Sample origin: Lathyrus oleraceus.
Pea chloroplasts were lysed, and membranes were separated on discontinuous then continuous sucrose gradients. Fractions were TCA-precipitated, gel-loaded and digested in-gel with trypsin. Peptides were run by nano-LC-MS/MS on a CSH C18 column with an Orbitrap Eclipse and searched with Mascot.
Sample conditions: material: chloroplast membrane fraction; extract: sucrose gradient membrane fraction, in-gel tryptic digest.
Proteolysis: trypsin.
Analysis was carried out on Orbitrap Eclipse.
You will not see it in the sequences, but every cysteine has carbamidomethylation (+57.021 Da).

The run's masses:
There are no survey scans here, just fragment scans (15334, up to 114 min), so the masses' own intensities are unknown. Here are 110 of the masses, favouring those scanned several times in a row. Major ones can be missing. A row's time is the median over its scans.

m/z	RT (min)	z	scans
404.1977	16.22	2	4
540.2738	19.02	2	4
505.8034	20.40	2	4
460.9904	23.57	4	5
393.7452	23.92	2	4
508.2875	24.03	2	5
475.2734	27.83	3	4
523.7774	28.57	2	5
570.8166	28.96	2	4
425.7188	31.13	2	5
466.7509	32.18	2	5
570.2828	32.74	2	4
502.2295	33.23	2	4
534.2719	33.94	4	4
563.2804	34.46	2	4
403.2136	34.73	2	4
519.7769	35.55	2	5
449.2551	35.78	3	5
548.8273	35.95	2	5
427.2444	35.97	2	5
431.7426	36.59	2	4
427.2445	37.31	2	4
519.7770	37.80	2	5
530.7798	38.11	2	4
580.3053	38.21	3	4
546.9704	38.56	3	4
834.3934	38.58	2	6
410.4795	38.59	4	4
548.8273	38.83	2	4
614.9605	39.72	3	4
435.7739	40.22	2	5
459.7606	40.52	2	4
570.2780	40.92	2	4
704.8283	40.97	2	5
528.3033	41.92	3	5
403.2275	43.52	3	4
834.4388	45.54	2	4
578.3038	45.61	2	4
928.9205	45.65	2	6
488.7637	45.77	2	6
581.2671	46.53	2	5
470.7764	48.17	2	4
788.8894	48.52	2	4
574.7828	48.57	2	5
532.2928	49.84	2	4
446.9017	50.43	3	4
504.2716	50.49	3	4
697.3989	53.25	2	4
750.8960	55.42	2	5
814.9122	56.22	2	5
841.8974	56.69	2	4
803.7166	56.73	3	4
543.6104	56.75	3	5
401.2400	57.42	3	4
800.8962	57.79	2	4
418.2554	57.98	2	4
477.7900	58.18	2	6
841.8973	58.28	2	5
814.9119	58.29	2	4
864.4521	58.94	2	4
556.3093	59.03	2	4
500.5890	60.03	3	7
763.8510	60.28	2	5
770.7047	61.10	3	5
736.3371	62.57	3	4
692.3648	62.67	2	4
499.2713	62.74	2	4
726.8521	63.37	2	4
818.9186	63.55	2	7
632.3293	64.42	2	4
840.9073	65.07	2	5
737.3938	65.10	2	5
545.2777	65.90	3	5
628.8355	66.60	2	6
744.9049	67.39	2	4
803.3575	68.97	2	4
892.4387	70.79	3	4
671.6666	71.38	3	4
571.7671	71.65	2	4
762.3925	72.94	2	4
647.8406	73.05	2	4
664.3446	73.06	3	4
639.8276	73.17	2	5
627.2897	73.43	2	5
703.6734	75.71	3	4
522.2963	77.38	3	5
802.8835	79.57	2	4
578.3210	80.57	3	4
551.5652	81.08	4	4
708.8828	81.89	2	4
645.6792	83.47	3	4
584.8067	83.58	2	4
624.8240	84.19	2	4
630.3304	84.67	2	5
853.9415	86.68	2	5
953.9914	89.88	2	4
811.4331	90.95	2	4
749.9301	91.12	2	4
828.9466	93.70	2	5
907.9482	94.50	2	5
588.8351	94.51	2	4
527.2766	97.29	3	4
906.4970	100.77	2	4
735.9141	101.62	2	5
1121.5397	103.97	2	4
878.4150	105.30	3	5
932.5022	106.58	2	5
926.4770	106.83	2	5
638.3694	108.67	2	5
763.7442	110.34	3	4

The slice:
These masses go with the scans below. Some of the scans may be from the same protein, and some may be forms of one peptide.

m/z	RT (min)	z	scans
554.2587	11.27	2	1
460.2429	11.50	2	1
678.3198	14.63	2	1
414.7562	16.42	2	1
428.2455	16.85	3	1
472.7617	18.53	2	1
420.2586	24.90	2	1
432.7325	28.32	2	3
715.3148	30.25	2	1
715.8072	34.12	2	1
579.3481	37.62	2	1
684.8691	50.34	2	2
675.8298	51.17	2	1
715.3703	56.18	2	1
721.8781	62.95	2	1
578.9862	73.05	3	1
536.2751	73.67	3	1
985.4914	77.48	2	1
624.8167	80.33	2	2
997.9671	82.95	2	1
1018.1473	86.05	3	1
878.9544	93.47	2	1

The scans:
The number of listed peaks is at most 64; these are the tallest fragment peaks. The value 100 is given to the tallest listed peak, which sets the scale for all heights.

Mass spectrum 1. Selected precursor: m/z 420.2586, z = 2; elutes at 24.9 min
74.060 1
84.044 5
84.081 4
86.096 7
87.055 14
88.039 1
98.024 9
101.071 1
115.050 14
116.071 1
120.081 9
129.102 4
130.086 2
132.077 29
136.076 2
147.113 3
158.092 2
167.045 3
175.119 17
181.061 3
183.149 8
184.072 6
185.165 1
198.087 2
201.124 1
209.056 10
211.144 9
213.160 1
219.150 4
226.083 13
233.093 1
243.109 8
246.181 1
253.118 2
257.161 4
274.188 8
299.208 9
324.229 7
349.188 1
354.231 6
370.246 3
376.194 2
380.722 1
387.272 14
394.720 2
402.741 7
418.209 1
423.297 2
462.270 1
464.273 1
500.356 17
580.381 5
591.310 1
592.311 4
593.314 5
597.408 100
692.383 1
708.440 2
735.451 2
Assigned peaks: [(175.119, "y(1)"), (274.188, "y(2)"), (387.272, "y(3)"), (500.356, "y(4)"), (597.408, "y(5)"), (299.208, "y(5)^2"), (243.109, "b(2)"), (158.092, "y(1)-NH3"), (257.161, "y(2)-NH3"), (370.246, "y(3)-NH3"), (580.381, "y(5)-NH3"), (708.440, "y(6)-NH3"), (226.083, "b(2)-NH3"), (87.055, "a(1)"), (183.149, "int PL-CO"), (185.165, "int IV-CO"), (211.144, "int PL"), (213.160, "int IV"), (324.229, "int PLI"), (423.297, "int PLIV"), (84.044, "Imm-Q-NH3"), (86.096, "Imm-L/I"), (101.071, "Imm-Q")]
Interpretation: NQPLIVR
Conf.: 99%
From: Bifunctional aspartokinase/homoserine dehydrogenase 1 (KIW84_071920, A0A9D4ZWH6)

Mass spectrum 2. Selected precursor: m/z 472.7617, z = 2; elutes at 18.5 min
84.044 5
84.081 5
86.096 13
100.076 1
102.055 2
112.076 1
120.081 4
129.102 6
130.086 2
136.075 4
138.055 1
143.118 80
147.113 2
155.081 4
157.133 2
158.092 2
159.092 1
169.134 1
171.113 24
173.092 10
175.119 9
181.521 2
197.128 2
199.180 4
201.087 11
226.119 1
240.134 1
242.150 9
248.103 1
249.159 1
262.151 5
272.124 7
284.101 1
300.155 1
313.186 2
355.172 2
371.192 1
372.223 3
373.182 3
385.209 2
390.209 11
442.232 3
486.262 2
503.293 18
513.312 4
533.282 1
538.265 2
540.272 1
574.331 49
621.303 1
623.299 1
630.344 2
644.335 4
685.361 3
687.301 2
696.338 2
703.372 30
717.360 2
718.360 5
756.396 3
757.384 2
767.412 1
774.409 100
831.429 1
Assigned peaks: [(175.119, "y(1)"), (262.151, "y(2)"), (390.209, "y(3)"), (503.293, "y(4)"), (574.331, "y(5)"), (703.372, "y(6)"), (774.409, "y(7)"), (171.113, "b(2)"), (242.150, "b(3)"), (371.192, "b(4)"), (442.232, "b(5)"), (158.092, "y(1)-NH3"), (373.182, "y(3)-NH3"), (486.262, "y(4)-NH3"), (685.361, "y(6)-H2O"), (756.396, "y(7)-H2O"), (757.384, "y(7)-NH3"), (143.118, "a(2)"), (173.092, "int AE-CO"), (201.087, "int AE"), (272.124, "int AEA"), (300.155, "int VAE"), (313.186, "int ALQ"), (385.209, "int AEAL"), (84.044, "Imm-E-H2O"), (86.096, "Imm-L/I"), (102.055, "Imm-E")]
Interpretation: AVAEALQSR
Conf.: 99%
From: Bifunctional aspartokinase/homoserine dehydrogenase 1 (KIW84_071920, A0A9D4ZWH6)

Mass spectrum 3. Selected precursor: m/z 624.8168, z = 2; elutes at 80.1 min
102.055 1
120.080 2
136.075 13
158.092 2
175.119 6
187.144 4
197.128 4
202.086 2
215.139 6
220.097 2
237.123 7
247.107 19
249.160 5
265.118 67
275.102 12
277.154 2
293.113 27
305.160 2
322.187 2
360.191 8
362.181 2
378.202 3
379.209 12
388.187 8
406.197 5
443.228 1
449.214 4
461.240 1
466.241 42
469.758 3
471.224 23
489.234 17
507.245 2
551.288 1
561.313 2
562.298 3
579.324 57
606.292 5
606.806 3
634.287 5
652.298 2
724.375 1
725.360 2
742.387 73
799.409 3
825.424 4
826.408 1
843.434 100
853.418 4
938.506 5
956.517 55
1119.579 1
Assigned peaks: [(175.119, "y(1)"), (322.187, "y(2)"), (379.209, "y(3)"), (466.241, "y(4)"), (579.324, "y(5)"), (742.387, "y(6)"), (843.434, "y(7)"), (956.517, "y(8)"), (1119.579, "y(9)"), (293.113, "b(2)"), (406.197, "b(3)"), (507.245, "b(4)"), (158.092, "y(1)-NH3"), (305.160, "y(2)-NH3"), (362.181, "y(3)-NH3"), (449.214, "y(4)-NH3"), (561.313, "y(5)-H2O"), (562.298, "y(5)-NH3"), (724.375, "y(6)-H2O"), (725.360, "y(6)-NH3"), (825.424, "y(7)-H2O"), (826.408, "y(7)-NH3"), (938.506, "y(8)-H2O"), (469.758, "y(8)-H2O^2"), (551.288, "y(9)-H2O^2"), (275.102, "b(2)-H2O"), (388.187, "b(3)-H2O"), (489.234, "b(4)-H2O"), (652.298, "b(5)-H2O"), (102.055, "a(1)"), (265.118, "a(2)"), (378.202, "a(3)"), (187.144, "int LT-CO"), (197.128, "int LT-H2O"), (215.139, "int LT"), (249.160, "int YL-CO"), (277.154, "int YL"), (120.080, "Imm-F"), (136.075, "Imm-Y")]
Interpretation: EYLTYLSGFR
Conf.: 99%
From: PsbP C-terminal domain-containing protein (KIW84_055748, A0A9D5AK63)

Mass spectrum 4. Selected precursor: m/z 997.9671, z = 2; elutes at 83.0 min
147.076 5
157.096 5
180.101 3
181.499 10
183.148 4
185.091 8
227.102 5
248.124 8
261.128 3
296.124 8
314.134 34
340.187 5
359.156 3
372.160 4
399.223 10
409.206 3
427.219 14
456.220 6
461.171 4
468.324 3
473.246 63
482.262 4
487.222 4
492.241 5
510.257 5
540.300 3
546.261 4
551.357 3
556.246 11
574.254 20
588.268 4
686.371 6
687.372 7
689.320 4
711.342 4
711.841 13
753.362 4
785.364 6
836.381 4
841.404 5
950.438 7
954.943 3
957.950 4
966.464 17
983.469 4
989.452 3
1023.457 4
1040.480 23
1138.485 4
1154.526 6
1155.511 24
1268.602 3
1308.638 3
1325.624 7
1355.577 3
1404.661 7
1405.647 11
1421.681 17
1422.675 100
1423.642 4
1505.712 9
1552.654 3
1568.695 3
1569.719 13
Assigned peaks: [(473.246, "y(4)"), (588.268, "y(5)"), (689.320, "y(6)"), (836.381, "y(7)"), (983.469, "y(8)"), (1040.480, "y(9)"), (1154.526, "y(10)"), (1421.681, "y(13)"), (711.342, "y(13)^2"), (1568.695, "y(14)"), (185.091, "b(2)"), (314.134, "b(3)"), (427.219, "b(4)"), (574.254, "b(5)"), (841.404, "b(8)"), (456.220, "y(4)-NH3"), (1023.457, "y(9)-NH3"), (1404.661, "y(13)-NH3"), (296.124, "b(3)-H2O"), (409.206, "b(4)-H2O"), (510.257, "b(5)-CH4SO"), (556.246, "b(5)-H2O"), (157.096, "a(2)"), (399.223, "a(4)"), (546.261, "a(5)"), (989.452, "precursor-NH3^2"), (227.102, "int PE"), (261.128, "int IM(+15.99)"), (340.187, "int PEI"), (487.222, "int PEIM(+15.99)")]
Interpretation: SPEIM(+15.99)PGINGFFTDPSRN
Conf.: 99%
From: NADH-ubiquinone reductase complex 1 MLRQ subunit (KIW84_053313, A0A9D4WUG1)

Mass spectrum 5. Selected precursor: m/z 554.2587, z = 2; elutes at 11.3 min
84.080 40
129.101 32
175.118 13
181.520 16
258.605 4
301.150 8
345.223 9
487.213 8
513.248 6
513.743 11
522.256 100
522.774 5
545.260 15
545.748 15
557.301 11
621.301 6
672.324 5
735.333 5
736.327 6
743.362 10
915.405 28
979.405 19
Assigned peaks: [(175.118, "y(1)"), (345.223, "y(3)"), (621.301, "y(5)"), (736.327, "y(6)"), (979.405, "y(9)"), (301.150, "b(3)"), (487.213, "b(5)"), (557.301, "y(5)-CH4SO"), (672.324, "y(6)-CH4SO"), (743.362, "y(7)-CH4SO"), (522.256, "precursor-CH4SO^2"), (545.748, "precursor-NH3^2"), (84.080, "Imm-K-NH3")]
Interpretation: KGDADM(+15.99)EAVR
Conf.: 99%
From: Inactive ATP-dependent zinc metalloprotease FTSHI 5 (KIW84_063900, A0A9D4WB26)

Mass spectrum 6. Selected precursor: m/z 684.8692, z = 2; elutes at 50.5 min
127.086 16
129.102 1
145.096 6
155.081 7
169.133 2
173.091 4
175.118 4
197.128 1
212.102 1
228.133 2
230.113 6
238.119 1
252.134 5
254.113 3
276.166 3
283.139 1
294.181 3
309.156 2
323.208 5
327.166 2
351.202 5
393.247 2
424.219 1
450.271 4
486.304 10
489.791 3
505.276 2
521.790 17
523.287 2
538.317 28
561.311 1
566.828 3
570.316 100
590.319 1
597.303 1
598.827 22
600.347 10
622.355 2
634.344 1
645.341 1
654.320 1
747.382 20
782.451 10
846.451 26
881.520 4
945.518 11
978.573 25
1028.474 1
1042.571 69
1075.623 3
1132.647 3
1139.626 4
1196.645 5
Assigned peaks: [(175.118, "y(1)"), (276.166, "y(2)"), (486.304, "y(4)"), (600.347, "y(5)"), (747.382, "y(6)"), (846.451, "y(7)"), (945.518, "y(8)"), (1042.571, "y(9)"), (521.790, "y(9)^2"), (1139.626, "y(10)"), (570.316, "y(10)^2"), (1196.645, "y(11)"), (598.827, "y(11)^2"), (634.344, "y(12)^2"), (173.091, "b(2)"), (230.113, "b(3)"), (327.166, "b(4)"), (424.219, "b(5)"), (523.287, "b(6)"), (622.355, "b(7)"), (782.451, "y(7)-CH4SO"), (881.520, "y(8)-CH4SO"), (978.573, "y(9)-CH4SO"), (489.791, "y(9)-CH4SO^2"), (1075.623, "y(10)-CH4SO"), (538.317, "y(10)-CH4SO^2"), (561.311, "y(10)-H2O^2"), (1132.647, "y(11)-CH4SO"), (566.828, "y(11)-CH4SO^2"), (590.319, "y(11)-NH3^2"), (155.081, "b(2)-H2O"), (212.102, "b(3)-H2O"), (309.156, "b(4)-H2O"), (505.276, "b(6)-H2O"), (145.096, "a(2)"), (169.133, "int PV-CO"), (197.128, "int PV"), (252.134, "int GPP"), (294.181, "int PPV"), (351.202, "int GPPV"), (393.247, "int PPVV")]
Interpretation: TAGPPVVM(+15.99)NPITR
Conf.: 99%
From: Uncharacterized protein (KIW84_032485, A0A9D5B1X2)

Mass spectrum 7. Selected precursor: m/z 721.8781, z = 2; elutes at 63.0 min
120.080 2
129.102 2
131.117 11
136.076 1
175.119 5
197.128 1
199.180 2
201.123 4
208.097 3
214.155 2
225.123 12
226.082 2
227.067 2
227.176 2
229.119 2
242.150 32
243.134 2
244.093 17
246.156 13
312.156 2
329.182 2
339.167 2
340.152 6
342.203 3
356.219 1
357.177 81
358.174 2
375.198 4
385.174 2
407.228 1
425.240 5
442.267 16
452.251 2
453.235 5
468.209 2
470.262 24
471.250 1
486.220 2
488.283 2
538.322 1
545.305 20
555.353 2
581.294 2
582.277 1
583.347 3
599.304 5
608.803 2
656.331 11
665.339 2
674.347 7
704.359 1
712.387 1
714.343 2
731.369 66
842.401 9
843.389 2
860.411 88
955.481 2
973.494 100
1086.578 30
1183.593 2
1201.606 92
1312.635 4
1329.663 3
Assigned peaks: [(175.119, "y(1)"), (246.156, "y(2)"), (375.198, "y(3)"), (488.283, "y(4)"), (545.305, "y(5)"), (674.347, "y(6)"), (731.369, "y(7)"), (860.411, "y(8)"), (973.494, "y(9)"), (1086.578, "y(10)"), (1201.606, "y(11)"), (1329.663, "y(12)"), (665.339, "y(12)^2"), (242.150, "b(2)"), (357.177, "b(3)"), (470.262, "b(4)"), (583.347, "b(5)"), (712.387, "b(6)"), (955.481, "b(9)"), (358.174, "y(3)-NH3"), (656.331, "y(6)-H2O"), (714.343, "y(7)-NH3"), (842.401, "y(8)-H2O"), (843.389, "y(8)-NH3"), (1183.593, "y(11)-H2O"), (1312.635, "y(12)-NH3"), (225.123, "b(2)-NH3"), (339.167, "b(3)-H2O"), (340.152, "b(3)-NH3"), (452.251, "b(4)-H2O"), (453.235, "b(4)-NH3"), (214.155, "a(2)"), (329.182, "a(3)"), (442.267, "a(4)"), (555.353, "a(5)"), (199.180, "int II-CO"), (201.123, "int DI-CO"), (227.176, "int II"), (229.119, "int DI"), (243.134, "int IE"), (244.093, "int QD"), (342.203, "int DII"), (356.219, "int IIE")]
Interpretation: IQDIIEGEGLEAR
Conf.: 99%
From: peptidylprolyl isomerase (KIW84_054677, A0A9D5AEU5)

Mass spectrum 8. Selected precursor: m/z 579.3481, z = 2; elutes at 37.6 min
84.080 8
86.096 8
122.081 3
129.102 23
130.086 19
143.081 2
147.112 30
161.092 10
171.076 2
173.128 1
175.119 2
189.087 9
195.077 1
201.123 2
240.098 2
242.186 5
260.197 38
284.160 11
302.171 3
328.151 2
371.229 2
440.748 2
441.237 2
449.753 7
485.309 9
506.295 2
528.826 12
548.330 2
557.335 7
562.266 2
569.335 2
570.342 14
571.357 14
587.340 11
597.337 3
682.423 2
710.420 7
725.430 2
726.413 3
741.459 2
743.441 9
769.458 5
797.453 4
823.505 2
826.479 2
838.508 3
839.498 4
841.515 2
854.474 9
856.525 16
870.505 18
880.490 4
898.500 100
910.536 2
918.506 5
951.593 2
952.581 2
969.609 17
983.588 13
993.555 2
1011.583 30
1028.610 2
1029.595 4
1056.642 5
Assigned peaks: [(147.112, "y(1)"), (260.197, "y(2)"), (587.340, "y(5)"), (743.441, "y(6)"), (856.525, "y(7)"), (969.609, "y(8)"), (485.309, "y(8)^2"), (1056.642, "y(9)"), (528.826, "y(9)^2"), (189.087, "b(2)"), (302.171, "b(3)"), (571.357, "b(5)"), (769.458, "b(7)"), (898.500, "b(8)"), (449.753, "b(8)^2"), (1011.583, "b(9)"), (506.295, "b(9)^2"), (129.102, "y(1)-H2O"), (130.086, "y(1)-NH3"), (242.186, "y(2)-H2O"), (371.229, "y(3)-H2O"), (569.335, "y(5)-H2O"), (725.430, "y(6)-H2O"), (726.413, "y(6)-NH3"), (838.508, "y(7)-H2O"), (839.498, "y(7)-NH3"), (951.593, "y(8)-H2O"), (952.581, "y(8)-NH3"), (171.076, "b(2)-H2O"), (284.160, "b(3)-H2O"), (880.490, "b(8)-H2O"), (440.748, "b(8)-H2O^2"), (441.237, "b(8)-NH3^2"), (161.092, "a(2)"), (741.459, "a(7)"), (870.505, "a(8)"), (983.588, "a(9)"), (570.342, "precursor-H2O^2"), (173.128, "int SL-CO"), (201.123, "int SL"), (328.151, "int PTE"), (84.080, "Imm-K-NH3"), (86.096, "Imm-L/I")]
Interpretation: TSLLRPTELK
Conf.: 99%
From: Inactive ATP-dependent zinc metalloprotease FTSHI 5 (KIW84_063900, A0A9D4WB26)

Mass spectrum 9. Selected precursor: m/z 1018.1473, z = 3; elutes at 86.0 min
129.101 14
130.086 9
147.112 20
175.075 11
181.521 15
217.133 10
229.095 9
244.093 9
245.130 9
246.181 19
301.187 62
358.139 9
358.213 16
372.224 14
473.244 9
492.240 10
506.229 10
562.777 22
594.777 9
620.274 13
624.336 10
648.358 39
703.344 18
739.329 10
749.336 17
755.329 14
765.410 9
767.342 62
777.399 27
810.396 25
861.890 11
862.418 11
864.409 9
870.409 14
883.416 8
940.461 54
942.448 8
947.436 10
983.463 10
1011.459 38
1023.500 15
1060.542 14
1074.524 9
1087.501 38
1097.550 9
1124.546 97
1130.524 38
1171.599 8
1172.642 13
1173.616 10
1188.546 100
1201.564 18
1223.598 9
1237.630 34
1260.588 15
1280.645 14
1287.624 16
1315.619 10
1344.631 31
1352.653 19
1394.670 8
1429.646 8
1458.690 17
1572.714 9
Assigned peaks: [(147.112, "y(1)"), (246.181, "y(2)"), (648.358, "y(6)"), (777.399, "y(7)"), (940.461, "y(8)"), (1087.501, "y(9)"), (1188.546, "y(10)"), (594.777, "y(10)^2"), (1287.624, "y(11)"), (1344.631, "y(12)"), (1458.690, "y(13)"), (1572.714, "y(14)"), (473.244, "b(5)"), (620.274, "b(6)"), (767.342, "b(7)"), (1011.459, "b(9)"), (506.229, "b(9)^2"), (1124.546, "b(10)"), (562.777, "b(10)^2"), (1237.630, "b(11)"), (1352.653, "b(12)"), (883.416, "b(16)^2"), (983.463, "b(18)^2"), (129.101, "y(1)-H2O"), (130.086, "y(1)-NH3"), (1023.500, "y(9)-CH4SO"), (1280.645, "y(12)-CH4SO"), (703.344, "b(7)-CH4SO"), (749.336, "b(7)-H2O"), (1060.542, "b(10)-CH4SO"), (217.133, "int FP-CO"), (229.095, "int NN"), (244.093, "int DQ"), (245.130, "int FP"), (358.213, "int PFL")]
Interpretation: TGGKEM(+15.99)FPFLIDQNNGVTM(+15.99)YESSDIVK
Conf.: 99%
From: GST N-terminal domain-containing protein (KIW84_010029, A0A9D5B978)

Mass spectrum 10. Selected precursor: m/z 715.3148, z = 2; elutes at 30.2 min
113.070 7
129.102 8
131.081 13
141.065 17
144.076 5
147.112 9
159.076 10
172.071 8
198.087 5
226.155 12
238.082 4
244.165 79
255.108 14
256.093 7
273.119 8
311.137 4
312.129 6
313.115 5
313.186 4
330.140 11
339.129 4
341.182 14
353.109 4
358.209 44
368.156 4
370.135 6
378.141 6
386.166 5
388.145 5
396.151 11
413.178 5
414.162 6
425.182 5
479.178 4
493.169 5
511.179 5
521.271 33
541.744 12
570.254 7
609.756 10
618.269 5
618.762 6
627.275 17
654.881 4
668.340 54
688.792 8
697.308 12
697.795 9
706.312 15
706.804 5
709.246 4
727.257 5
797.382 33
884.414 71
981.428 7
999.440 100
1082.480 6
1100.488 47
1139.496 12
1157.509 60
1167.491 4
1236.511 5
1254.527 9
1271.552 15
Assigned peaks: [(147.112, "y(1)"), (244.165, "y(2)"), (358.209, "y(3)"), (521.271, "y(4)"), (668.340, "y(5)"), (797.382, "y(6)"), (884.414, "y(7)"), (999.440, "y(8)"), (1100.488, "y(9)"), (1157.509, "y(10)"), (1271.552, "y(11)"), (159.076, "b(2)"), (273.119, "b(3)"), (330.140, "b(4)"), (129.102, "y(1)-H2O"), (226.155, "y(2)-H2O"), (341.182, "y(3)-NH3"), (981.428, "y(8)-H2O"), (1082.480, "y(9)-H2O"), (541.744, "y(9)-H2O^2"), (1139.496, "y(10)-H2O"), (570.254, "y(10)-H2O^2"), (1254.527, "y(11)-NH3"), (627.275, "y(11)-H2O^2"), (141.065, "b(2)-H2O"), (255.108, "b(3)-H2O"), (256.093, "b(3)-NH3"), (312.129, "b(4)-H2O"), (313.115, "b(4)-NH3"), (413.178, "b(5)-H2O"), (414.162, "b(5)-NH3"), (131.081, "a(2)"), (706.312, "precursor-H2O^2"), (706.804, "precursor-NH3^2"), (144.076, "int NG-CO"), (172.071, "int NG"), (311.137, "int FY"), (388.145, "int NGTD"), (425.182, "int FYN"), (479.178, "int DSEF")]
Interpretation: GTNGTDSEFYNPK
Conf.: 99%
From: PsbP C-terminal domain-containing protein (KIW84_055748, A0A9D5AK63)

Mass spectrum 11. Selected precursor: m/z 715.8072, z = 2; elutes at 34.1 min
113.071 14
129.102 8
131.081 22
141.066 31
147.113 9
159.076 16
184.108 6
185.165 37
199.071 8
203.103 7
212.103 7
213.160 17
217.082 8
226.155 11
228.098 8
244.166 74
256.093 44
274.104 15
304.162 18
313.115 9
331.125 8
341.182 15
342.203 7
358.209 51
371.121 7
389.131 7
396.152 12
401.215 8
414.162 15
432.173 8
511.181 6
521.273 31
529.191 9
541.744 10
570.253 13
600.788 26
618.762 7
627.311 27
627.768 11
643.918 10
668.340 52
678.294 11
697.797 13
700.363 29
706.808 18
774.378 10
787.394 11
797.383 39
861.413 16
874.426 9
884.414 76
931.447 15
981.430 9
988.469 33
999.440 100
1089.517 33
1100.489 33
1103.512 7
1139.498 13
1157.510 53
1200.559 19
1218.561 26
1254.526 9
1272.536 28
Compared with scan 10, the neutral mass is about 0.98 Da heavier. Recurring here: scan 10's y(3), y(4), y(5), y(6), y(7), y(8), y(9) and y(10). Shifted by that mass: that scan's b(3) to 274.104, b(4) to 331.125, y(11) to 1272.536.
Assigned peaks: [(147.113, "y(1)"), (244.166, "y(2)"), (358.209, "y(3)"), (521.273, "y(4)"), (668.340, "y(5)"), (797.383, "y(6)"), (884.414, "y(7)"), (999.440, "y(8)"), (1100.489, "y(9)"), (1157.510, "y(10)"), (1272.536, "y(11)"), (159.076, "b(2)"), (274.104, "b(3)"), (331.125, "b(4)"), (432.173, "b(5)"), (129.102, "y(1)-H2O"), (226.155, "y(2)-H2O"), (341.182, "y(3)-NH3"), (981.430, "y(8)-H2O"), (541.744, "y(9)-H2O^2"), (1139.498, "y(10)-H2O"), (570.253, "y(10)-H2O^2"), (1254.526, "y(11)-H2O"), (627.768, "y(11)-H2O^2"), (678.294, "y(12)-H2O^2"), (141.066, "b(2)-H2O"), (256.093, "b(3)-H2O"), (313.115, "b(4)-H2O"), (414.162, "b(5)-H2O"), (529.191, "b(6)-H2O"), (131.081, "a(2)"), (706.808, "precursor-H2O^2"), (184.108, "int NP-CO"), (199.071, "int TN(+0.98)-H2O"), (212.103, "int NP"), (217.082, "int TN(+0.98)"), (389.131, "int N(+0.98)GTD")]
Interpretation: GTN(+0.98)GTDSEFYNPK
Conf.: 99%
From: PsbP C-terminal domain-containing protein (KIW84_055748, A0A9D5AK63)

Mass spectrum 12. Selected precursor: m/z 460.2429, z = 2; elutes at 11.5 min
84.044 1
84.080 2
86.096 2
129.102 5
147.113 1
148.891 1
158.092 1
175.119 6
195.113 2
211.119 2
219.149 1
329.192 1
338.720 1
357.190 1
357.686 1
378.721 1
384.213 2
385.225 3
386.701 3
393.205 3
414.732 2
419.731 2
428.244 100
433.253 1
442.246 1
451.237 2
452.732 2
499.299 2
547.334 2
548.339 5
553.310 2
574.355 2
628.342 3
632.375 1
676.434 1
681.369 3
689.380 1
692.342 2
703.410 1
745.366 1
Assigned peaks: [(175.119, "y(1)"), (692.342, "y(5)"), (357.190, "b(3)"), (745.366, "b(6)"), (158.092, "y(1)-NH3"), (499.299, "y(4)-CH4SO"), (628.342, "y(5)-CH4SO"), (211.119, "b(2)-NH3"), (553.310, "b(5)-CH4SO"), (681.369, "b(6)-CH4SO"), (329.192, "a(3)"), (428.244, "precursor-CH4SO^2"), (451.237, "precursor-H2O^2"), (84.044, "Imm-E-H2O"), (86.096, "Imm-L/I")]
Interpretation: AREM(+15.99)LQR
Conf.: 90%
From: Inactive ATP-dependent zinc metalloprotease FTSHI 5 (KIW84_063900, A0A9D4WB26)

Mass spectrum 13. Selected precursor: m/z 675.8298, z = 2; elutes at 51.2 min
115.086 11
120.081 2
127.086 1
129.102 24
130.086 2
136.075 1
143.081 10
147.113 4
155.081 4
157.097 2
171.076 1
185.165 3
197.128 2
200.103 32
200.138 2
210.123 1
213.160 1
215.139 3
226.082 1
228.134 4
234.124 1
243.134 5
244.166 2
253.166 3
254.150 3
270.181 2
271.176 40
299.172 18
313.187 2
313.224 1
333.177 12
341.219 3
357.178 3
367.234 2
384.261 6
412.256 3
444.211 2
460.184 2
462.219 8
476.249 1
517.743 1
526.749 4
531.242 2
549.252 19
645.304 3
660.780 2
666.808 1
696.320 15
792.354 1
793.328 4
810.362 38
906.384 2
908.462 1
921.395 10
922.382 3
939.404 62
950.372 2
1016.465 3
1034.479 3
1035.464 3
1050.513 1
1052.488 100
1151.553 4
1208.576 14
Assigned peaks: [(147.113, "y(1)"), (333.177, "y(3)"), (462.219, "y(4)"), (549.252, "y(5)"), (696.320, "y(6)"), (810.362, "y(7)"), (939.404, "y(8)"), (1052.488, "y(9)"), (526.749, "y(9)^2"), (1151.553, "y(10)"), (1208.576, "y(11)"), (143.081, "b(2)"), (200.103, "b(3)"), (299.172, "b(4)"), (412.256, "b(5)"), (129.102, "y(1)-H2O"), (130.086, "y(1)-NH3"), (444.211, "y(4)-H2O"), (531.242, "y(5)-H2O"), (792.354, "y(7)-H2O"), (921.395, "y(8)-H2O"), (922.382, "y(8)-NH3"), (1034.479, "y(9)-H2O"), (1035.464, "y(9)-NH3"), (517.743, "y(9)-H2O^2"), (115.086, "a(2)"), (271.176, "a(4)"), (384.261, "a(5)"), (157.097, "int GV"), (185.165, "int VL-CO"), (213.160, "int VL"), (215.139, "int LE-CO"), (228.134, "int AGV"), (243.134, "int LE"), (270.181, "int GVL"), (341.219, "int AGVL"), (357.178, "int LEN"), (120.081, "Imm-F")]
Interpretation: AAGVLENFSEGEK
Conf.: 99%
From: NADH-ubiquinone reductase complex 1 MLRQ subunit (KIW84_053313, A0A9D4WUG1)

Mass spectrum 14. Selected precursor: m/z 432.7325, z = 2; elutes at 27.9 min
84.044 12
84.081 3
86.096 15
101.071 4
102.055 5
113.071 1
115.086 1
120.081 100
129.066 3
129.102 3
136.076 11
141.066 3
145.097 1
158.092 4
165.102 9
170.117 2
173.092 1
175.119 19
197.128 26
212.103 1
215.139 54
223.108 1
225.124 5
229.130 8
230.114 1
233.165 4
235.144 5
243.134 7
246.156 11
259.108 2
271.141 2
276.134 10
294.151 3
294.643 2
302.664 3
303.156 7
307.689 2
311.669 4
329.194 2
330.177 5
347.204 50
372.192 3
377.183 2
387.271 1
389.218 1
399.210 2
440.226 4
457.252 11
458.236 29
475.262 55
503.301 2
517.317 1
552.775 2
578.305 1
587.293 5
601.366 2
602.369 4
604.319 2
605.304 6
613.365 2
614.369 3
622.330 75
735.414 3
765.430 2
Assigned peaks: [(175.119, "y(1)"), (246.156, "y(2)"), (347.204, "y(3)"), (475.262, "y(4)"), (622.330, "y(5)"), (311.669, "y(5)^2"), (735.414, "y(6)"), (243.134, "b(2)"), (158.092, "y(1)-NH3"), (229.130, "y(2)-NH3"), (329.194, "y(3)-H2O"), (330.177, "y(3)-NH3"), (457.252, "y(4)-H2O"), (458.236, "y(4)-NH3"), (604.319, "y(5)-H2O"), (605.304, "y(5)-NH3"), (302.664, "y(5)-H2O^2"), (303.156, "y(5)-NH3^2"), (225.124, "b(2)-H2O"), (372.192, "b(3)-H2O"), (102.055, "a(1)"), (215.139, "a(2)"), (145.097, "int TA-CO"), (173.092, "int TA"), (212.103, "int QT-H2O"), (230.114, "int QT"), (276.134, "int FQ"), (377.183, "int FQT"), (389.218, "int LFQ"), (84.044, "Imm-E-H2O"), (86.096, "Imm-L/I"), (101.071, "Imm-Q"), (120.081, "Imm-F")]
Interpretation: ELFQTAR
Conf.: 99%
From: Inactive ATP-dependent zinc metalloprotease FTSHI 5 (KIW84_063900, A0A9D4WB26)

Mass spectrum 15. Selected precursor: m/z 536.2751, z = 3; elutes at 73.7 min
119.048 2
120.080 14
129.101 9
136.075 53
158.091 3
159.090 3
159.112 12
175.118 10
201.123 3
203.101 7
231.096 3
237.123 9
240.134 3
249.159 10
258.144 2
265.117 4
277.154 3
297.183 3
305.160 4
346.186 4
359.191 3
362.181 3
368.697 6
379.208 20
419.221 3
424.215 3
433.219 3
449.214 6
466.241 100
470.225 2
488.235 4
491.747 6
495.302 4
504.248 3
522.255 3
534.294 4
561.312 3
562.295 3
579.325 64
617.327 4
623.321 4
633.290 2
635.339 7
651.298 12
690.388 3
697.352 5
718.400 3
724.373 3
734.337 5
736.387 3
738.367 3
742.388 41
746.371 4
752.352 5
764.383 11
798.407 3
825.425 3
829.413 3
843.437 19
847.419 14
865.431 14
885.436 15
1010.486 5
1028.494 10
Compared with scan 3, the neutral mass is about 358.18 Da heavier. Shared peaks include scan 3's y(1), y(3), y(4), y(5), y(6) and y(7). Moved by the same mass: scan 3's b(2) to 651.298 (b(5) here), b(3) to 764.383 (b(6) here), b(4) to 865.431 (b(7) here).
Assigned peaks: [(175.118, "y(1)"), (379.208, "y(3)"), (466.241, "y(4)"), (579.325, "y(5)"), (742.388, "y(6)"), (843.437, "y(7)"), (231.096, "b(2)"), (359.191, "b(3)"), (488.235, "b(4)"), (651.298, "b(5)"), (764.383, "b(6)"), (865.431, "b(7)"), (433.219, "b(7)^2"), (1028.494, "b(8)"), (158.091, "y(1)-NH3"), (305.160, "y(2)-NH3"), (362.181, "y(3)-NH3"), (449.214, "y(4)-NH3"), (561.312, "y(5)-H2O"), (562.295, "y(5)-NH3"), (724.373, "y(6)-H2O"), (825.425, "y(7)-H2O"), (470.225, "b(4)-H2O"), (633.290, "b(5)-H2O"), (746.371, "b(6)-H2O"), (847.419, "b(7)-H2O"), (424.215, "b(7)-H2O^2"), (1010.486, "b(8)-H2O"), (203.101, "a(2)"), (736.387, "a(6)"), (201.123, "int LS"), (237.123, "int TY-CO"), (240.134, "int EK-H2O"), (249.159, "int YL-CO"), (258.144, "int EK"), (265.117, "int TY"), (277.154, "int YL"), (534.294, "int KEYL"), (120.080, "Imm-F"), (136.075, "Imm-Y")]
Interpretation: TEKEYLTYLSGFR
Conf.: 99%
From: PsbP C-terminal domain-containing protein (KIW84_055748, A0A9D5AK63)

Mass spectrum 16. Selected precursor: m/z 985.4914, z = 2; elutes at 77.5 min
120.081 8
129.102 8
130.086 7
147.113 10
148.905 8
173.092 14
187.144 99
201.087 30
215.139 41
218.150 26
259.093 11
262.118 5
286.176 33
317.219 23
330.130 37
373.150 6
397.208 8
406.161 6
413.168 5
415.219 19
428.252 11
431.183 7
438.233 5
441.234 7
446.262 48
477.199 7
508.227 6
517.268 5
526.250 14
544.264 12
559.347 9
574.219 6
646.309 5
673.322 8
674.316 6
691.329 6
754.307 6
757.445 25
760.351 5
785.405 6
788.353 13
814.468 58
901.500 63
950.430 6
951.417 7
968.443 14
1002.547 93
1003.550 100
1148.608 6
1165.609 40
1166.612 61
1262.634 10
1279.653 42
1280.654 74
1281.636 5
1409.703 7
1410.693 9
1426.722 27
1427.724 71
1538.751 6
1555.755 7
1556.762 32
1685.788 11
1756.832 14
Assigned peaks: [(147.113, "y(1)"), (218.150, "y(2)"), (317.219, "y(3)"), (446.262, "y(4)"), (559.347, "y(5)"), (757.445, "y(7)"), (814.468, "y(8)"), (901.500, "y(9)"), (1002.547, "y(10)"), (1165.609, "y(11)"), (1279.653, "y(12)"), (1426.722, "y(13)"), (1555.755, "y(14)"), (215.139, "b(2)"), (286.176, "b(3)"), (415.219, "b(4)"), (544.264, "b(5)"), (691.329, "b(6)"), (968.443, "b(8)"), (129.102, "y(1)-H2O"), (130.086, "y(1)-NH3"), (428.252, "y(4)-H2O"), (1262.634, "y(12)-NH3"), (1409.703, "y(13)-NH3"), (1538.751, "y(14)-NH3"), (397.208, "b(4)-H2O"), (526.250, "b(5)-H2O"), (673.322, "b(6)-H2O"), (788.353, "b(7)-NH3"), (950.430, "b(8)-H2O"), (951.417, "b(8)-NH3"), (187.144, "a(2)"), (173.092, "int AE-CO"), (201.087, "int AE"), (259.093, "int EE"), (262.118, "int FN"), (330.130, "int AEE"), (406.161, "int EEF"), (441.234, "int PTIE"), (477.199, "int AEEF"), (120.081, "Imm-F"), (1003.550, "y(10) isotope")]
Interpretation: TIAEEFNYTSGPTIEVAK
Conf.: 99%
From: Large ribosomal subunit protein uL18c (KIW84_010377, A0A9D5BBD9)

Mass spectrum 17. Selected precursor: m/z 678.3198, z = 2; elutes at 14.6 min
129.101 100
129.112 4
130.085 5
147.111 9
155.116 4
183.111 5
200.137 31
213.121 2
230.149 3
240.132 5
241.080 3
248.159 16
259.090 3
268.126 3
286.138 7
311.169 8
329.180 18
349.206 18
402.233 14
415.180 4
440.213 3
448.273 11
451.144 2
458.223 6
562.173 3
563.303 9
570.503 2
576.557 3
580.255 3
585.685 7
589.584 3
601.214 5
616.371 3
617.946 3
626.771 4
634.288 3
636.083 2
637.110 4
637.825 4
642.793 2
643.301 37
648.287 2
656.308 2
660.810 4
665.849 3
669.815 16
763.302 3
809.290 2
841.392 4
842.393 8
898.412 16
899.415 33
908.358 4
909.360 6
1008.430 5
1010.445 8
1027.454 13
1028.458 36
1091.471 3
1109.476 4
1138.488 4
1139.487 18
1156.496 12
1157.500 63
Assigned peaks: [(147.111, "y(1)"), (248.159, "y(2)"), (349.206, "y(3)"), (448.273, "y(4)"), (563.303, "y(5)"), (841.392, "y(7)"), (898.412, "y(8)"), (1027.454, "y(9)"), (1156.496, "y(10)"), (642.793, "y(11)^2"), (200.137, "b(2)"), (329.180, "b(3)"), (458.223, "b(4)"), (908.358, "b(8)"), (129.101, "y(1)-H2O"), (130.085, "y(1)-NH3"), (230.149, "y(2)-H2O"), (1138.488, "y(10)-H2O"), (634.288, "y(11)-NH3^2"), (183.111, "b(2)-NH3"), (311.169, "b(3)-H2O"), (440.213, "b(4)-H2O"), (451.144, "int GYDD")]
Interpretation: AKEEGYDDVTTK
Conf.: 99%
From: Lipocalin/cytosolic fatty-acid binding domain-containing protein (KIW84_040232, A0A9D4X6Z1)

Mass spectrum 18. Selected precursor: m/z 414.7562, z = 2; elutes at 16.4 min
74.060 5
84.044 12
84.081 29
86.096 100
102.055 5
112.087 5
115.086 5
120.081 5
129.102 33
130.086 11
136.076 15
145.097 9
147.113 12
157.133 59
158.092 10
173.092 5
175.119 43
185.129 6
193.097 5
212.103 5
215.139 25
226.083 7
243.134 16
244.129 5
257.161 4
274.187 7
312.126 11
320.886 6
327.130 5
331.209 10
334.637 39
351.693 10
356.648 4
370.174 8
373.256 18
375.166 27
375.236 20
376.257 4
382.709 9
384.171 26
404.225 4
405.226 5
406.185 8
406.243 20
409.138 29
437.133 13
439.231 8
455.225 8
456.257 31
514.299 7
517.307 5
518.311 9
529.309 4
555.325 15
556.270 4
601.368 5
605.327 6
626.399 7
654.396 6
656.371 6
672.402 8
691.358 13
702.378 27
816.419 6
Assigned peaks: [(175.119, "y(1)"), (274.187, "y(2)"), (373.256, "y(3)"), (601.368, "y(5)"), (672.402, "y(6)"), (456.257, "b(4)"), (555.325, "b(5)"), (654.396, "b(6)"), (158.092, "y(1)-NH3"), (257.161, "y(2)-NH3"), (439.231, "b(4)-NH3"), (626.399, "a(6)"), (406.243, "precursor-NH3^2"), (86.096, "Imm-L/I"), (112.087, "Imm-R-NH3")]
Interpretation: RALDVVR
Conf.: 99%
From: Inactive ATP-dependent zinc metalloprotease FTSHI 5 (KIW84_063900, A0A9D4WB26)
Probable co-eluting peptide: AILENPNDKTK/3 at m/z 414.89, with y(1) 147.113, b(2) 185.129, y(3) 376.257, y(5) 605.327, y(6) 702.378, y(7) 816.419

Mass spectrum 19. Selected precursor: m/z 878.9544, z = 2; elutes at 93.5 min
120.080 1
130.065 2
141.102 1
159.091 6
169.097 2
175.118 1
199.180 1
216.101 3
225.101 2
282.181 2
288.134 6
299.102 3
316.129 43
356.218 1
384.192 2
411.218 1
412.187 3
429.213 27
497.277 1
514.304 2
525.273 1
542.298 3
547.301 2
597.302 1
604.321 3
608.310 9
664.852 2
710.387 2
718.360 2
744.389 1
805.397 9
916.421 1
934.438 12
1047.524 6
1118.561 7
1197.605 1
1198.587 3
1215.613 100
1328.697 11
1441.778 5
Assigned peaks: [(175.118, "y(1)"), (547.301, "y(4)"), (604.321, "y(5)"), (718.360, "y(6)"), (805.397, "y(7)"), (934.438, "y(8)"), (1047.524, "y(9)"), (1118.561, "y(10)"), (1215.613, "y(11)"), (608.310, "y(11)^2"), (1328.697, "y(12)"), (664.852, "y(12)^2"), (1441.778, "y(13)"), (316.129, "b(2)"), (429.213, "b(3)"), (542.298, "b(4)"), (710.387, "b(6)"), (916.421, "y(8)-H2O"), (1197.605, "y(11)-H2O"), (1198.587, "y(11)-NH3"), (288.134, "a(2)"), (514.304, "a(4)"), (141.102, "int PA-CO"), (169.097, "int PA"), (282.181, "int LPA"), (356.218, "int EIL"), (120.080, "Imm-F"), (159.091, "Imm-W")]
Interpretation: WEILPAIESNGPQFR
Conf.: 99%
From: Allyl alcohol dehydrogenase-like protein (KIW84_025105, A0A9D4YIK9)

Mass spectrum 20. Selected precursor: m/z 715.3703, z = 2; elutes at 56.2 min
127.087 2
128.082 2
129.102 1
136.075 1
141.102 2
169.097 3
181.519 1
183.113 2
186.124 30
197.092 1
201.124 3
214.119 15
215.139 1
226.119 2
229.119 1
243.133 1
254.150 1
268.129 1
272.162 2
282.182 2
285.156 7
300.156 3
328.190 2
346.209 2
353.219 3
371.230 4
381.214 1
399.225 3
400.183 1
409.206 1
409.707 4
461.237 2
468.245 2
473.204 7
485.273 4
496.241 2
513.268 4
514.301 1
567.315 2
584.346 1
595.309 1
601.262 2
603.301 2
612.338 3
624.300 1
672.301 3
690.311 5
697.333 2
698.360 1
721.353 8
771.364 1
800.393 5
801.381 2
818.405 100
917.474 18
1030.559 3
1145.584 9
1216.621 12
Assigned peaks: no assignments
Interpretation: none found

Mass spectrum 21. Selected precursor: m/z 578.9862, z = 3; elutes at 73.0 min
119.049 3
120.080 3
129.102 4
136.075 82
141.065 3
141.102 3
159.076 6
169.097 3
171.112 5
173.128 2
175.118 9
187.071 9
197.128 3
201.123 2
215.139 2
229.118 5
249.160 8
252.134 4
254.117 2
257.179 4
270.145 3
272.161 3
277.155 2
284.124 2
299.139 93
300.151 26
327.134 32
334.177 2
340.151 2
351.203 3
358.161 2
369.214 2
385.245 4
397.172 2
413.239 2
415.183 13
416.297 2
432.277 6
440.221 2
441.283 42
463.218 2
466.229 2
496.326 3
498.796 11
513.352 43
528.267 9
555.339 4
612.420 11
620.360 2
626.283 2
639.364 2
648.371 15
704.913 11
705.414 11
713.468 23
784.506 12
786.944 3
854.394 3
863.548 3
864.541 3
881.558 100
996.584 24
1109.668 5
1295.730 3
Assigned peaks: [(175.118, "y(1)"), (416.297, "y(3)"), (513.352, "y(4)"), (257.179, "y(4)^2"), (612.420, "y(5)"), (713.468, "y(6)"), (784.506, "y(7)"), (881.558, "y(8)"), (441.283, "y(8)^2"), (996.584, "y(9)"), (498.796, "y(9)^2"), (1109.668, "y(10)"), (555.339, "y(10)^2"), (1295.730, "y(12)"), (648.371, "y(12)^2"), (704.913, "y(13)^2"), (327.134, "b(2)"), (440.221, "b(3)"), (626.283, "b(5)"), (854.394, "b(7)"), (496.326, "y(4)-NH3"), (863.548, "y(8)-H2O"), (432.277, "y(8)-H2O^2"), (639.364, "y(12)-H2O^2"), (299.139, "a(2)"), (141.102, "int PA-CO"), (159.076, "int GE-CO"), (169.097, "int PA"), (171.112, "int IG"), (173.128, "int TV-CO"), (187.071, "int GE"), (197.128, "int VP"), (201.123, "int TV"), (229.118, "int ID"), (249.160, "int YI-CO"), (252.134, "int PAT-H2O"), (270.145, "int PAT"), (272.161, "int ATV"), (277.155, "int YI"), (284.124, "int DPA"), (334.177, "int YIG"), (340.151, "int EID-H2O"), (358.161, "int EID"), (369.214, "int PATV"), (413.239, "int IGEI"), (415.183, "int GEID"), (463.218, "int YIGE"), (136.075, "Imm-Y"), (705.414, "y(13)^2 isotope")]
Interpretation: YYIGEIDPATVPLKR
Conf.: 99%
From: Cytochrome b5 isoform E (KIW84_052304, A0A9D4WMB3)

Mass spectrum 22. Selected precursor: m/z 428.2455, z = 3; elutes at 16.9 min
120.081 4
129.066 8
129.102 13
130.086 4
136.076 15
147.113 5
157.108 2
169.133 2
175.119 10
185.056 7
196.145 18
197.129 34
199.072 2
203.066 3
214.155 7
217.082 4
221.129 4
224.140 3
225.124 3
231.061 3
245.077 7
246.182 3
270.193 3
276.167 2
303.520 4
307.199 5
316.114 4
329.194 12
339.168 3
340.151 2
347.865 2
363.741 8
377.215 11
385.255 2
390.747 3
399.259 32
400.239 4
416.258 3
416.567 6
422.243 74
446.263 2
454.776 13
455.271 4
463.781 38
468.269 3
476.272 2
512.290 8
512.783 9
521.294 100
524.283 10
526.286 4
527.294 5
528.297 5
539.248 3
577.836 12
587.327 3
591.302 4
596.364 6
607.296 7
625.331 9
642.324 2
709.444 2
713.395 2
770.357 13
Assigned peaks: [(175.119, "y(1)"), (329.194, "y(3)"), (307.199, "y(5)^2"), (363.741, "y(6)^2"), (399.259, "y(7)^2"), (463.781, "y(8)^2"), (521.294, "y(9)^2"), (347.865, "y(9)^3"), (577.836, "y(10)^2"), (157.108, "y(1)-H2O"), (468.269, "y(4)-NH3"), (596.364, "y(5)-NH3"), (709.444, "y(6)-NH3"), (390.747, "y(7)-NH3^2"), (454.776, "y(8)-H2O^2"), (455.271, "y(8)-NH3^2"), (512.290, "y(9)-H2O^2"), (512.783, "y(9)-NH3^2"), (224.140, "b(2)-H2O"), (225.124, "b(2)-NH3"), (339.168, "b(3)-H2O"), (340.151, "b(3)-NH3"), (539.248, "b(5)-H2O"), (214.155, "a(2)"), (422.243, "precursor-H2O^3"), (217.082, "int DE-CO"), (245.077, "int DE"), (316.114, "int DEA")]
Interpretation: QIDEALKRPGR
Conf.: 99%
From: Inactive ATP-dependent zinc metalloprotease FTSHI 5 (KIW84_063900, A0A9D4WB26)

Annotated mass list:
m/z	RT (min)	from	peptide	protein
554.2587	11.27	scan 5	KGDADM(+15.99)EAVR	Inactive ATP-dependent zinc metalloprotease FTSHI 5 (A0A9D4WB26)
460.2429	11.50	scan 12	AREM(+15.99)LQR	Inactive ATP-dependent zinc metalloprotease FTSHI 5 (A0A9D4WB26)
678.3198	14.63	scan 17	AKEEGYDDVTTK	Lipocalin/cytosolic fatty-acid binding domain-containing protein (A0A9D4X6Z1)
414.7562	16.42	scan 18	RALDVVR	Inactive ATP-dependent zinc metalloprotease FTSHI 5 (A0A9D4WB26)
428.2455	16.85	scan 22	QIDEALKRPGR	Inactive ATP-dependent zinc metalloprotease FTSHI 5 (A0A9D4WB26)
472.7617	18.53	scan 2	AVAEALQSR	Bifunctional aspartokinase/homoserine dehydrogenase 1 (A0A9D4ZWH6)
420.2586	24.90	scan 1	NQPLIVR	Bifunctional aspartokinase/homoserine dehydrogenase 1 (A0A9D4ZWH6)
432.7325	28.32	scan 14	ELFQTAR	Inactive ATP-dependent zinc metalloprotease FTSHI 5 (A0A9D4WB26)
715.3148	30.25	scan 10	GTNGTDSEFYNPK	PsbP C-terminal domain-containing protein (A0A9D5AK63)
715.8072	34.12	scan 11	GTN(+0.98)GTDSEFYNPK	PsbP C-terminal domain-containing protein (A0A9D5AK63)
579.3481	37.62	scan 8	TSLLRPTELK	Inactive ATP-dependent zinc metalloprotease FTSHI 5 (A0A9D4WB26)
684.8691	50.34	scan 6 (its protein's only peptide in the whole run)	TAGPPVVM(+15.99)NPITR	Uncharacterized protein (A0A9D5B1X2) (rests on one peptide)
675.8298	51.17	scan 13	AAGVLENFSEGEK	NADH-ubiquinone reductase complex 1 MLRQ subunit (A0A9D4WUG1)
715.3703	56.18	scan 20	not assigned	-
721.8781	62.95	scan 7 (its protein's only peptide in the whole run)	IQDIIEGEGLEAR	peptidylprolyl isomerase (A0A9D5AEU5) (rests on one peptide)
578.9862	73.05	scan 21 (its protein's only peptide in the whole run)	YYIGEIDPATVPLKR	Cytochrome b5 isoform E (A0A9D4WMB3) (rests on one peptide)
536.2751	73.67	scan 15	TEKEYLTYLSGFR	PsbP C-terminal domain-containing protein (A0A9D5AK63)
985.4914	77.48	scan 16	TIAEEFNYTSGPTIEVAK	Large ribosomal subunit protein uL18c (A0A9D5BBD9)
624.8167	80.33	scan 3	EYLTYLSGFR	PsbP C-terminal domain-containing protein (A0A9D5AK63)
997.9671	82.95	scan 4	SPEIM(+15.99)PGINGFFTDPSRN	NADH-ubiquinone reductase complex 1 MLRQ subunit (A0A9D4WUG1)
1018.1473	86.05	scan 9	TGGKEM(+15.99)FPFLIDQNNGVTM(+15.99)YESSDIVK	GST N-terminal domain-containing protein (A0A9D5B978)
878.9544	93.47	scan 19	WEILPAIESNGPQFR	Allyl alcohol dehydrogenase-like protein (A0A9D4YIK9)

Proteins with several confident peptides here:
- Scans 1 and 2: 2 peptides of Bifunctional aspartokinase/homoserine dehydrogenase 1 (KIW84_071920, A0A9D4ZWH6). These scans cover residues 461-469 and 882-888 of its 916 residues.
- Scans 3, 10, 11 and 15: 3 peptides of PsbP C-terminal domain-containing protein (KIW84_055748, A0A9D5AK63). These scans cover residues 121-133 and 136-148 of its 243 residues.
- Scans 4 and 13: 2 peptides of NADH-ubiquinone reductase complex 1 MLRQ subunit (KIW84_053313, A0A9D4WUG1). These scans cover residues 46-58 and 72-89 of its 89 residues.
- Scans 5, 8, 12, 14, 18 and 22: 6 peptides of Inactive ATP-dependent zinc metalloprotease FTSHI 5 (KIW84_063900, A0A9D4WB26). These scans cover residues 148-164, 772-778, 839-849, 893-902 and 1148-1154 of its 1222 residues.